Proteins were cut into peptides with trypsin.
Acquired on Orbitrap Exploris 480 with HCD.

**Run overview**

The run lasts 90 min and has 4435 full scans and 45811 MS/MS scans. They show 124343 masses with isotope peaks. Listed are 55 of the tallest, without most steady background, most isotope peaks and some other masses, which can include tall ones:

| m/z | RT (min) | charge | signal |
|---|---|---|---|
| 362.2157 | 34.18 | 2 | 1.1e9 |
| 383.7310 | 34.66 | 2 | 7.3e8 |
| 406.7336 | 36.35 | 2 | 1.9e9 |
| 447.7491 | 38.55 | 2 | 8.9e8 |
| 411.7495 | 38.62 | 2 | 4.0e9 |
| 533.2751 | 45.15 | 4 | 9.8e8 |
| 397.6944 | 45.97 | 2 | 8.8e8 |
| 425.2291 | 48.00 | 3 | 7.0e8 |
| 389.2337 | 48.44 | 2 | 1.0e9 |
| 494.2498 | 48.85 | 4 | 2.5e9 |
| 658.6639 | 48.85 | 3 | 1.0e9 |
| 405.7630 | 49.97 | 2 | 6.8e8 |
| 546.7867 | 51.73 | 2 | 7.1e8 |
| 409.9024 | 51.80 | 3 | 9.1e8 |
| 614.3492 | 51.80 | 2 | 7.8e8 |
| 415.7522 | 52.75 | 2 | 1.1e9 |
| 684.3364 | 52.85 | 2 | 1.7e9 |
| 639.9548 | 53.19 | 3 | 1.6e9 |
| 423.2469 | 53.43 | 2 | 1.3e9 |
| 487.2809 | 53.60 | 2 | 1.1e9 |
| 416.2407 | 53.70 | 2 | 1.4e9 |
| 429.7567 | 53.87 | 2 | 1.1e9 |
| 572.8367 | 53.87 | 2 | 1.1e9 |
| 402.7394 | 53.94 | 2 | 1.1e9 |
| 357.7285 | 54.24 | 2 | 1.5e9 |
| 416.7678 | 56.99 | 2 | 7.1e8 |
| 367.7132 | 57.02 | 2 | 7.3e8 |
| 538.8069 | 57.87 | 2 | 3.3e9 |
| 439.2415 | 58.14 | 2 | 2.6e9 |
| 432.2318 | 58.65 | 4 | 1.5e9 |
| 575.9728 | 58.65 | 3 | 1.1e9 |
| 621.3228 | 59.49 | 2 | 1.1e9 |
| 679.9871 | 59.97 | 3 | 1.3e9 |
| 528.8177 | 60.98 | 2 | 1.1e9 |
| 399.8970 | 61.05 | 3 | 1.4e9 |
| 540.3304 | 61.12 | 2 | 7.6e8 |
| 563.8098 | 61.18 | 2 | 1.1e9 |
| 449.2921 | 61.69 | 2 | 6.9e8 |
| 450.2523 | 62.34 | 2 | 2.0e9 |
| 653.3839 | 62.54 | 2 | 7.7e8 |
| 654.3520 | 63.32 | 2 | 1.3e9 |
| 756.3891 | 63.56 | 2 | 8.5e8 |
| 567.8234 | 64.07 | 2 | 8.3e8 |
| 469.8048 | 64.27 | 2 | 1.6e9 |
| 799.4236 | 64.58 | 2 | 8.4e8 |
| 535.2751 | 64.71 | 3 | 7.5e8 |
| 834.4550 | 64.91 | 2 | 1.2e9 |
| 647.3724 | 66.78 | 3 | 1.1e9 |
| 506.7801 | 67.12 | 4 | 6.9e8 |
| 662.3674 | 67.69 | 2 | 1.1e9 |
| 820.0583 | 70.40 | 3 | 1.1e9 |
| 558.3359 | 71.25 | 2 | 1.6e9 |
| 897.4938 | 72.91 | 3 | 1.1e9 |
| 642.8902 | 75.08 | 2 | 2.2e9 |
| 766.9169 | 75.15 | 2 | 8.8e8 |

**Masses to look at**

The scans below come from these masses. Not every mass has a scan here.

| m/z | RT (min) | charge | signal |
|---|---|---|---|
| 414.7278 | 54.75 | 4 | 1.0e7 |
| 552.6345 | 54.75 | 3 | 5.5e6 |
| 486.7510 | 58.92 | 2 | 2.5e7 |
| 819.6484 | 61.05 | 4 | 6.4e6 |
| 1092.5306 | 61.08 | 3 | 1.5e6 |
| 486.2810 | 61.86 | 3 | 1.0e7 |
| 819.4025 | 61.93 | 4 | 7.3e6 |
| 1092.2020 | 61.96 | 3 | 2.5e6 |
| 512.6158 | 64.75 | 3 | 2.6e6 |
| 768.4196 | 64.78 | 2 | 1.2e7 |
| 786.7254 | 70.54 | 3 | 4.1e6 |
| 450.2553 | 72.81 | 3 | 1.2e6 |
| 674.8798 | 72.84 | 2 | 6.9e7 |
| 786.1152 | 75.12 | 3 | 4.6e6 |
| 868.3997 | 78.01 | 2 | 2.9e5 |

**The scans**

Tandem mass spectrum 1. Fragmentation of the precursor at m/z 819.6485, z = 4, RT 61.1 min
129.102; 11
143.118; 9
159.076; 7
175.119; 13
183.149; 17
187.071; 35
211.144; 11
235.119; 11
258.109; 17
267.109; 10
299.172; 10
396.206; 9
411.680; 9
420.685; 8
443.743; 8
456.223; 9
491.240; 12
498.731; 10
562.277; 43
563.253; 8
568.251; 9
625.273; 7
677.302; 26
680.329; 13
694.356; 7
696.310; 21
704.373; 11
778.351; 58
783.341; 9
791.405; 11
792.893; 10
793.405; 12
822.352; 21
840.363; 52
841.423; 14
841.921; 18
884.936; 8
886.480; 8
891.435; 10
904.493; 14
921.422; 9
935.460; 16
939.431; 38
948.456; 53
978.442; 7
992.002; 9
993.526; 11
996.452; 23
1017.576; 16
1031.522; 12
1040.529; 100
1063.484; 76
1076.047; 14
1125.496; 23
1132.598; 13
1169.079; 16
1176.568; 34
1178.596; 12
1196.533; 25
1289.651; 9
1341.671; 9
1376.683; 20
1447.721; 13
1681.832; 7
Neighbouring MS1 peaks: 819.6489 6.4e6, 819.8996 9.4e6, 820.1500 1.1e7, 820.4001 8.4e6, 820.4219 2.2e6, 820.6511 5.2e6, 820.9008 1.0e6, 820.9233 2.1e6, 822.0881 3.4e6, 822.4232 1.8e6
Rank 1: EHGPFGASGVGEAPLTSPHASIIN[Deamidated]GITDAC[Carbamidomethyl]GVR - 95%
Annotation:
y1+	175.119
y4+	491.240
y5+	562.277
y6+	677.302
y7+	778.351
y8+	891.435
y9+	948.456
y10+	1063.484
y11+	1176.568
y12+	1289.651
y13+	1376.683
y14+	1447.721
y15++	792.893
y16+	1681.832
y16++	841.423
y17++	884.936
y18++	935.460
y19++	992.002
y20++	1040.529
y21++	1076.047
y23++	1169.079
b2+	267.109
b5+	568.251
b6+	625.273
b7+	696.310
b8+	783.341
b9+	840.363
b9++	420.685
b10+	939.431
b11+	996.452
b11++	498.731
b12+	1125.496
b12++	563.253
b13+	1196.533
y13-NH3++	680.329
y20-H2O++	1031.522
b9-H2O+	822.352
b9-H2O++	411.680
b10-H2O+	921.422
b11-H2O+	978.442
internal AS	159.076
internal PL-CO	183.149
internal GE	187.071
internal PL	211.144
internal PH	235.119
internal GEA	258.109
y16++ isotope	841.921

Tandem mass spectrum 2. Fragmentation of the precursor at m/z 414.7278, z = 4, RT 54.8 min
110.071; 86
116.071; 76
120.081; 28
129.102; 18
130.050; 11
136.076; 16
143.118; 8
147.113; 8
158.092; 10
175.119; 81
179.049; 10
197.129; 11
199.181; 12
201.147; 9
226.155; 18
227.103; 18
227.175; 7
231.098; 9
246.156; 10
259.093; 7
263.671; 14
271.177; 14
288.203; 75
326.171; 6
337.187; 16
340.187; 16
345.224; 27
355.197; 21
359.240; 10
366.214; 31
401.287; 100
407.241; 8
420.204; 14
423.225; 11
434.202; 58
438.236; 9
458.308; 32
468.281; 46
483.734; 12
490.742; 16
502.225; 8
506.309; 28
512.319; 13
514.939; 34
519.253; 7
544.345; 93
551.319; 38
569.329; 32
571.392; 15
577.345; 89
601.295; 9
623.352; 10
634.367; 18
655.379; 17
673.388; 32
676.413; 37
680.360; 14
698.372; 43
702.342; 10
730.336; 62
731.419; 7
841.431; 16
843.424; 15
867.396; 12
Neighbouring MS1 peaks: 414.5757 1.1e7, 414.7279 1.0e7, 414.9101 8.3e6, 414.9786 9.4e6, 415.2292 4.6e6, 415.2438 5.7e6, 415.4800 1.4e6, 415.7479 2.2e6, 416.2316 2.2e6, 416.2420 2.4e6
Rank 1: ISREEVEHVAFLAR - 99%
Annotation:
y1+	175.119
y2+	246.156
y3+	359.240
y4+	506.309
y5+	577.345
y6+	676.413
y7++	407.241
y13+++	514.939
b7+	843.424
b8++	490.742
y1-NH3+	158.092
internal SREE	502.225
immonium H	110.071
immonium F	120.081

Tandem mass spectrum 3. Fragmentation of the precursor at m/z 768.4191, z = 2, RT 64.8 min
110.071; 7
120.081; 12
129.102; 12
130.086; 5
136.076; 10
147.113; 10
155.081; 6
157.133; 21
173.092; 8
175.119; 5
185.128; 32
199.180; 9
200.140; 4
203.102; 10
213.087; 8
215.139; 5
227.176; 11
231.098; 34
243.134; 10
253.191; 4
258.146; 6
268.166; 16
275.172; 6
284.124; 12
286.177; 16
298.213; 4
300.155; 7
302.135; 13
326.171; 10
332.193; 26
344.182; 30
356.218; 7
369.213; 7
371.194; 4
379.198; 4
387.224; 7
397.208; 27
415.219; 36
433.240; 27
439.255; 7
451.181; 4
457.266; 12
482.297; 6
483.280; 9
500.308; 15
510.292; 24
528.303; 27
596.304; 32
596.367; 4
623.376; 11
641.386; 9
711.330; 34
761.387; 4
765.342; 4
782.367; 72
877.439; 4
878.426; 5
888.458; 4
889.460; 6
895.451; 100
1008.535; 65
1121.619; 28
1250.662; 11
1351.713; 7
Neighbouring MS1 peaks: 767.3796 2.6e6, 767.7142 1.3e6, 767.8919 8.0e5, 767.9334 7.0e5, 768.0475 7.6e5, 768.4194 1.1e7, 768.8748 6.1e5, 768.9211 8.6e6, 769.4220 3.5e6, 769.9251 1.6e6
Rank 1: LATELILADYTGQK - 99%
Annotation:
y1+	147.113
y2+	275.172
y3+	332.193
y4+	433.240
y5+	596.304
y6+	711.330
y7+	782.367
y8+	895.451
y9+	1008.535
y10+	1121.619
y11+	1250.662
y12+	1351.713
b2+	185.128
b3+	286.177
b4+	415.219
b5+	528.303
b6+	641.386
y1-H2O+	129.102
y1-NH3+	130.086
y2-NH3+	258.146
y7-NH3+	765.342
y8-H2O+	877.439
y8-NH3+	878.426
b3-H2O+	268.166
b4-H2O+	397.208
b5-H2O+	510.292
b6-H2O+	623.376
a2+	157.133
a4+	387.224
a5+	500.308
internal AT-H2O	155.081
internal AT	173.092
internal LI-CO	199.180
internal TE-CO	203.102
internal TE-H2O	213.087
internal EL-CO	215.139
internal LI	227.176
internal TE	231.098
internal EL	243.134
internal ATE-H2O	284.124
internal ILA	298.213
internal LAD	300.155
internal ATE	302.135
internal TEL-H2O	326.171
internal TEL	344.182
internal ELI	356.218
internal ADYT	451.181
internal TELI	457.266
immonium Y	136.076

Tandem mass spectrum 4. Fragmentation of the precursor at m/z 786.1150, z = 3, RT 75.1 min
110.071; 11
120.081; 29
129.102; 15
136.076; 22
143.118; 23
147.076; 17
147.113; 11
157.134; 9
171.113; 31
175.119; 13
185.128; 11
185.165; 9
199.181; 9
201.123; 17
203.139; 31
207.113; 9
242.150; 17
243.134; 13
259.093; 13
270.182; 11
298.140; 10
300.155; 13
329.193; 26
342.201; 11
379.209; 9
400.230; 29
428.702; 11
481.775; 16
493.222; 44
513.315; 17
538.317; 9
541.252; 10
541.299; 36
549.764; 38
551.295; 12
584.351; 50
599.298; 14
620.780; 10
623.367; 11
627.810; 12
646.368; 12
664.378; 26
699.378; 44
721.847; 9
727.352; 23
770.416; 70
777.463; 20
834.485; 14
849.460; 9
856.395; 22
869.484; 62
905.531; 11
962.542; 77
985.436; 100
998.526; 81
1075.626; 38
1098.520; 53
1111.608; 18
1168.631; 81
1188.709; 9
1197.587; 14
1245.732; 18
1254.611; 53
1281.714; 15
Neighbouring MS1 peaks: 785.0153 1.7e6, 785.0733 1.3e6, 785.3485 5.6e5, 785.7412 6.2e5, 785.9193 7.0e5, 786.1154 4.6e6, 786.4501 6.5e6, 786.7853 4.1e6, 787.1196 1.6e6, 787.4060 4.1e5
Rank 1: IQHATIIGAGLIGIEVADAIAGPR - 99%
Annotation:
y1+	175.119
y3+	329.193
y4+	400.230
y5+	513.315
y6+	584.351
y7+	699.378
y8+	770.416
y9+	869.484
y10+	998.526
y11+	1111.608
y12+	1168.631
y13+	1281.714
b2+	242.150
b3+	379.209
b5+	551.295
b6+	664.378
b7+	777.463
b8+	834.485
b10+	962.542
b10++	481.775
b11+	1075.626
b11++	538.317
b12+	1188.709
b13+	1245.732
b13++	623.367
b6-H2O+	646.368
internal IG-CO	143.118
internal AI-CO	157.134
internal IG	171.113
internal AI	185.128
internal IE	243.134
internal GIE	300.155
internal IEV	342.201
immonium H	110.071

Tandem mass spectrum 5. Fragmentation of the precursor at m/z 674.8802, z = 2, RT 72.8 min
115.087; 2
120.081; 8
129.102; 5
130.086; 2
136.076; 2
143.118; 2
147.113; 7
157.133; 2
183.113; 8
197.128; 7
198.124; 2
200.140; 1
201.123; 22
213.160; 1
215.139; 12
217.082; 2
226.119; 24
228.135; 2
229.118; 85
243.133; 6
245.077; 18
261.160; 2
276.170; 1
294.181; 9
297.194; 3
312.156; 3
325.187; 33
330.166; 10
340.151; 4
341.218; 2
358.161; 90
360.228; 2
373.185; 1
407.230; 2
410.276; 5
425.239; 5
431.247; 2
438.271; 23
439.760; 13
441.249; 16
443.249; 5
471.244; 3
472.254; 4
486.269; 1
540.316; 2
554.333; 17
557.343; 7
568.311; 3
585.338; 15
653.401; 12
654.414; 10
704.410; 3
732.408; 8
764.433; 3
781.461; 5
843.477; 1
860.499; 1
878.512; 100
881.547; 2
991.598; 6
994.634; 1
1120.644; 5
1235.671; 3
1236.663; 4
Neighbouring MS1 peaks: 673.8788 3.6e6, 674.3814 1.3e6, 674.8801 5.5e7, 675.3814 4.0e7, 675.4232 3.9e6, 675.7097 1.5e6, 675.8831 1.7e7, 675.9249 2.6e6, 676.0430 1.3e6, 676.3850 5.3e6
Rank 1: LDEIPQVLFFK - 99%
Annotation:
y1+	147.113
y2+	294.181
y3+	441.249
y4+	554.333
y5+	653.401
y6+	781.461
y7+	878.512
y7++	439.760
y8+	991.598
y9+	1120.644
y10+	1235.671
b2+	229.118
b3+	358.161
b4+	471.244
y1-H2O+	129.102
y1-NH3+	130.086
y2-H2O+	276.170
y6-NH3+	764.433
y7-NH3++	431.247
b3-H2O+	340.151
a2+	201.123
a3+	330.166
a4+	443.249
internal PQ-CO	198.124
internal QV-CO	200.140
internal VL	213.160
internal EI-CO	215.139
internal DE-CO	217.082
internal PQ	226.119
internal QV	228.135
internal EI	243.133
internal DE	245.077
internal LF	261.160
internal PQV	325.187
internal QVL	341.218
internal VLF	360.228
internal IPQV	438.271
internal PQVLF	585.338
internal PQVLFF	732.408
immonium F	120.081

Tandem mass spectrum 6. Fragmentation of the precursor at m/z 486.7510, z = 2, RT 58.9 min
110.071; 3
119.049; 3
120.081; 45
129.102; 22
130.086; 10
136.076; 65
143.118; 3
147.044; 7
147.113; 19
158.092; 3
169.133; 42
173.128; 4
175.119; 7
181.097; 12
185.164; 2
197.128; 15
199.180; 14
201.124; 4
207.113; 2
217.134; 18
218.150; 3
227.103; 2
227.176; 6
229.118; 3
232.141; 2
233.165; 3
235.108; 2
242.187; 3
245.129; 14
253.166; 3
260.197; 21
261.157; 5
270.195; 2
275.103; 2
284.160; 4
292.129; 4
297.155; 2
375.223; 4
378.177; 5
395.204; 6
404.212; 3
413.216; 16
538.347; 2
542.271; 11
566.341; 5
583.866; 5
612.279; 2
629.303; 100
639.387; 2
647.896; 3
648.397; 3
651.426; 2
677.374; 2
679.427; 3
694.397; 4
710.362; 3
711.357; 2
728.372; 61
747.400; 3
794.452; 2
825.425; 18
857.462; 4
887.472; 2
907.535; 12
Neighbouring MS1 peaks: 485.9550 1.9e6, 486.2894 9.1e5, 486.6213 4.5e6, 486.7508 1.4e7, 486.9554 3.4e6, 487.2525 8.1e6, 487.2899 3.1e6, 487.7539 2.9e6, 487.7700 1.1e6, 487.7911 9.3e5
Rank 1: FPVSFYGR - 99%
Annotation:
y1+	175.119
y2+	232.141
y3+	395.204
y4+	542.271
y5+	629.303
y6+	728.372
y7+	825.425
y7++	413.216
b2+	245.129
y1-NH3+	158.092
y3-NH3+	378.177
y5-NH3+	612.279
y6-H2O+	710.362
y7-H2O++	404.212
a2+	217.134
internal PV-CO	169.133
internal PV	197.128
internal SF-CO	207.113
internal SF	235.108
internal PVS	284.160
immonium F	120.081
immonium Y	136.076

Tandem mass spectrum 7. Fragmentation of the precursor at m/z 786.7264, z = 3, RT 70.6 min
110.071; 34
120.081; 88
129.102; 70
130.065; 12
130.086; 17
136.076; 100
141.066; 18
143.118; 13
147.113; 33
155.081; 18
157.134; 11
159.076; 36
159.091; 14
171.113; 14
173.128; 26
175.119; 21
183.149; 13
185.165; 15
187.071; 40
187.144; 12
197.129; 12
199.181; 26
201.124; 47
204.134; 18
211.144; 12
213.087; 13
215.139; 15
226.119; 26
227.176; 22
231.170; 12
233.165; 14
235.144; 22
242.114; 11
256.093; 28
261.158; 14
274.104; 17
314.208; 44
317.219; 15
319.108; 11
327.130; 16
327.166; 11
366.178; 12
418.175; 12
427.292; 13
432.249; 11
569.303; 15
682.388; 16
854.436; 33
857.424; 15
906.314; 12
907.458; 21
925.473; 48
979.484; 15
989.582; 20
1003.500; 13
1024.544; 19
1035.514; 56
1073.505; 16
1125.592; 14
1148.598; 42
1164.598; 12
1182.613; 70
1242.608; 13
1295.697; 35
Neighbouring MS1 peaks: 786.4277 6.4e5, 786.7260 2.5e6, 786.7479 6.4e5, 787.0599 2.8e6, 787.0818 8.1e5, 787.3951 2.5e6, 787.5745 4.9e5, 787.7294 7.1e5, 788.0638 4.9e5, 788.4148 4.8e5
Rank 1: GESATSLGTC[Carbamidomethyl]VIGTVAGDLHDIGK - 99%
Annotation:
y1+	147.113
y2+	204.134
y3+	317.219
y4+	432.249
y5+	569.303
y6+	682.388
y8+	854.436
y9+	925.473
y10+	1024.544
y11+	1125.592
y12+	1182.613
y13+	1295.697
b2+	187.071
b3+	274.104
y1-H2O+	129.102
y1-NH3+	130.086
y9-H2O+	907.458
y12-H2O+	1164.598
b3-H2O+	256.093
b4-H2O+	327.130
a2+	159.076
internal GTC[Carbamidomethyl]	319.108
internal DLH	366.178
internal GTC[Carbamidomethyl]V	418.175
immonium H	110.071

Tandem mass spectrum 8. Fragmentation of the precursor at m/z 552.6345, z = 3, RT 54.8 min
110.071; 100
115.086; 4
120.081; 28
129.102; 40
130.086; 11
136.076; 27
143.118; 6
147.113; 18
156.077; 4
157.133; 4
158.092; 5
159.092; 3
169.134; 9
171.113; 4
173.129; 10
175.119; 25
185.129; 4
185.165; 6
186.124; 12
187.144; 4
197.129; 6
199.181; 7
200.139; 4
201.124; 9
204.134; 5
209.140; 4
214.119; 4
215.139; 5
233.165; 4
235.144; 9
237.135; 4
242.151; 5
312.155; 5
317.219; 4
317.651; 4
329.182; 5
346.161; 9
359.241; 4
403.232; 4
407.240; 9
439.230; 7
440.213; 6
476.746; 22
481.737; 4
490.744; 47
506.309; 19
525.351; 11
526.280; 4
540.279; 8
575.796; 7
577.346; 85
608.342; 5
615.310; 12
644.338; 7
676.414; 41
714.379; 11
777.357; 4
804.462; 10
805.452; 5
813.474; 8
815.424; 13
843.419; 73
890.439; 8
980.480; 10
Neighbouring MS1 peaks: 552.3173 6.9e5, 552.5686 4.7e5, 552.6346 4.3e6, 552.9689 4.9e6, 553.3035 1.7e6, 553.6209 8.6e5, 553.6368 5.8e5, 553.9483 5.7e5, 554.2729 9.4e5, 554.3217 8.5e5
The same neutral mass as scan 2, at another charge and at about the same time. The peaks in common include that scan's b7+, b8++, y1+, y3+, y4+, y5+, y6+ and y7++.
Rank 1: ISREEVEHVAFLAR - 99%
Annotation:
y1+	175.119
y3+	359.241
y4+	506.309
y5+	577.346
y6+	676.414
y7+	813.474
y7++	407.240
b2+	201.124
b5+	615.310
b6+	714.379
b7+	843.419
b8+	980.480
b8++	490.744
b9++	540.279
b10++	575.796
y1-NH3+	158.092
b8-H2O++	481.737
a2+	173.129
a7+	815.424
internal VA-CO	143.118
internal LA-CO	157.133
internal VA	171.113
internal LA	185.129
internal HV-CO	209.140
internal HV	237.135
internal AFLA	403.232
immonium H	110.071
immonium F	120.081

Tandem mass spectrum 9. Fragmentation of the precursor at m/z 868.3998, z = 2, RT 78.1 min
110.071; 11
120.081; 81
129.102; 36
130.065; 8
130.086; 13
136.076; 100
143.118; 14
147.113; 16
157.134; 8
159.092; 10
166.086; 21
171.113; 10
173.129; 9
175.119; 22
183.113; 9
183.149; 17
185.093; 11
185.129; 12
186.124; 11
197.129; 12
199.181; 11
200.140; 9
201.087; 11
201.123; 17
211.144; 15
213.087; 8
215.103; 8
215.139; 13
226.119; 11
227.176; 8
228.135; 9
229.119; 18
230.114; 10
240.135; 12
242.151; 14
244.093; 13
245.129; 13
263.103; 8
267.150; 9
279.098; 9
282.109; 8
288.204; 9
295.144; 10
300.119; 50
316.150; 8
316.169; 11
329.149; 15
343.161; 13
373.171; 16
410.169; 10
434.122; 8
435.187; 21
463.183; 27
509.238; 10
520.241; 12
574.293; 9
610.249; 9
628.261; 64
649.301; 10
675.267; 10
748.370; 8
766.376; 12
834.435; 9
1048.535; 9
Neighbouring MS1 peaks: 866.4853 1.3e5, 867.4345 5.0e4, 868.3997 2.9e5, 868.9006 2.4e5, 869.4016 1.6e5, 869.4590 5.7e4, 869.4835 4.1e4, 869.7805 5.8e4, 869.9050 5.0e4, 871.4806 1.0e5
Rank 1: GSLDFFVVDQPSDYF - 90%
Annotation:
y1+	166.086
y2+	329.149
y5+	628.261
b4+	373.171
b5+	520.241
b7+	766.376
y5-H2O+	610.249
b3-H2O+	240.135
b6-H2O+	649.301
b7-H2O+	748.370
internal PSD-H2O	282.109
internal PSD	300.119
internal SLD	316.150
internal VDQ	343.161
internal DFF	410.169
internal PSDY	463.183
internal DFFV	509.238
immonium F	120.081
immonium Y	136.076

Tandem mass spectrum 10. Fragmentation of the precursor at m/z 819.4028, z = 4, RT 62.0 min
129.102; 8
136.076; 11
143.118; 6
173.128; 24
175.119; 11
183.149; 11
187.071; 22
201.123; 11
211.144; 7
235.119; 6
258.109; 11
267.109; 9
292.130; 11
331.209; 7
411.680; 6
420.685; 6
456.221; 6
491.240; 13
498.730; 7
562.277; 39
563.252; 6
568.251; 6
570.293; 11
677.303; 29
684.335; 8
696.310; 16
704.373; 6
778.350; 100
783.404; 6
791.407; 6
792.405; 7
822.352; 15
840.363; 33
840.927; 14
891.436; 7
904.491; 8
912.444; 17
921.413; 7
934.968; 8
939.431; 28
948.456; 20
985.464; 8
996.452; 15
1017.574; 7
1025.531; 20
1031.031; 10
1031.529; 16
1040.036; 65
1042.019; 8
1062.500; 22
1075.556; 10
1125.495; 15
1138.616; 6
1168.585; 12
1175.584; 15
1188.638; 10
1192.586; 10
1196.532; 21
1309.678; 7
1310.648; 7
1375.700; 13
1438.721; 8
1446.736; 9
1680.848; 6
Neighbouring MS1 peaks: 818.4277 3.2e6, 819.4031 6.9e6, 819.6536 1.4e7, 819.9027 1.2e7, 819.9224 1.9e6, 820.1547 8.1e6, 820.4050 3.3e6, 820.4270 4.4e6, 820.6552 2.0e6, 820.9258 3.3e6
Compared with scan 1, this peptide measures about 0.98 Da lighter. Recurring here: that scan's b13+, y1+, y4+, y5+, y6+, y7+, y8+ and y9+. Moved by the same mass, divided by the ion's charge: that scan's y10+ to 1062.500, y11+ to 1175.584, y13+ to 1375.700, y14+ to 1446.736, y15++ to 792.405.
Rank 1: EHGPFGASGVGEAPLTSPHASIINGITDAC[Carbamidomethyl]GVR - 98%
Annotation:
y1+	175.119
y3+	331.209
y4+	491.240
y5+	562.277
y6+	677.303
y7+	778.350
y8+	891.436
y9+	948.456
y10+	1062.500
y11+	1175.584
y13+	1375.700
y14+	1446.736
y15++	792.405
y16+	1680.848
y16++	840.927
y18++	934.968
y20++	1040.036
y21++	1075.556
y23++	1168.585
b2+	267.109
b5+	568.251
b7+	696.310
b9+	840.363
b9++	420.685
b10+	939.431
b11+	996.452
b11++	498.730
b12+	1125.495
b12++	563.252
b13+	1196.532
b25++	1192.586
y20-H2O++	1031.031
y20-NH3++	1031.529
b9-H2O+	822.352
b9-H2O++	411.680
b10-H2O+	921.413
internal SI-CO	173.128
internal PL-CO	183.149
internal GE	187.071
internal SI	201.123
internal PL	211.144
internal PH	235.119
internal GEA	258.109

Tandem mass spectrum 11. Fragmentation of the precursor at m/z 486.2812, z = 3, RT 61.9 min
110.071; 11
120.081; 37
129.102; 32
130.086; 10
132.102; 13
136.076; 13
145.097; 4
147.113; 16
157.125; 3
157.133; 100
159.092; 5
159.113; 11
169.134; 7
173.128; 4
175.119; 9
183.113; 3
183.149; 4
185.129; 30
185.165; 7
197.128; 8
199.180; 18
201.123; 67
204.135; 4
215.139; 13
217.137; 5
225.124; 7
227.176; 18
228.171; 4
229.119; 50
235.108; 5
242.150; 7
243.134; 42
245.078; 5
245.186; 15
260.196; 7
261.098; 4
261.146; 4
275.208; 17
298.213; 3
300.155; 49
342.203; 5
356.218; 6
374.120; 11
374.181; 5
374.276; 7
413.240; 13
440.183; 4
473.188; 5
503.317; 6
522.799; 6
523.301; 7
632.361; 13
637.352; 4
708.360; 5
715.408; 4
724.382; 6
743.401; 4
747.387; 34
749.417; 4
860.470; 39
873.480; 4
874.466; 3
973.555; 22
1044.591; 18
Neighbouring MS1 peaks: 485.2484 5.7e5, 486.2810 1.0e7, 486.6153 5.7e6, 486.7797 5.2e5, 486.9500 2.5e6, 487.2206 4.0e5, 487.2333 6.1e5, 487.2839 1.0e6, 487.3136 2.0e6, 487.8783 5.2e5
Rank 1: ALDLALIDEEVKK - 99%
Annotation:
y1+	147.113
y2+	275.208
y3+	374.276
y4+	503.317
y5+	632.361
y6+	747.387
y7+	860.470
y8+	973.555
y9+	1044.591
y9++	522.799
b2+	185.129
b3+	300.155
b4+	413.240
y1-H2O+	129.102
y1-NH3+	130.086
a2+	157.133
internal LI-CO	199.180
internal LD-CO	201.123
internal LI	227.176
internal VK	228.171
internal LD	229.119
internal DE	245.078
internal LAL	298.213
internal LDL	342.203
internal DEE	374.120
internal DEEV	473.188
y9++ isotope	523.301

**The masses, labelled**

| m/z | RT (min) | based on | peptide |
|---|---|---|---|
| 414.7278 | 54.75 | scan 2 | ISREEVEHVAFLAR |
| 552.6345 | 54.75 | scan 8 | ISREEVEHVAFLAR |
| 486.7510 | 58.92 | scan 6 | FPVSFYGR |
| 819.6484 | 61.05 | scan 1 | EHGPFGASGVGEAPLTSPHASIIN[Deamidated]GITDAC[Carbamidomethyl]GVR |
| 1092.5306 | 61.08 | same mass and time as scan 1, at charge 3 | EHGPFGASGVGEAPLTSPHASIIN[Deamidated]GITDAC[Carbamidomethyl]GVR |
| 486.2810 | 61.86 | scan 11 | ALDLALIDEEVKK |
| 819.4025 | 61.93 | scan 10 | EHGPFGASGVGEAPLTSPHASIINGITDAC[Carbamidomethyl]GVR |
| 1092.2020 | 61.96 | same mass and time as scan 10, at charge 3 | EHGPFGASGVGEAPLTSPHASIINGITDAC[Carbamidomethyl]GVR |
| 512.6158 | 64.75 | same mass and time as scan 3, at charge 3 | LATELILADYTGQK |
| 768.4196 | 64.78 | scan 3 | LATELILADYTGQK |
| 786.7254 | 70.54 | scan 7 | GESATSLGTC[Carbamidomethyl]VIGTVAGDLHDIGK |
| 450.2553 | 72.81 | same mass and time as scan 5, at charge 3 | LDEIPQVLFFK |
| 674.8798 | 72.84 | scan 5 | LDEIPQVLFFK |
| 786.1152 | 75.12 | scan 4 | IQHATIIGAGLIGIEVADAIAGPR |
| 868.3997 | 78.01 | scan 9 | GSLDFFVVDQPSDYF |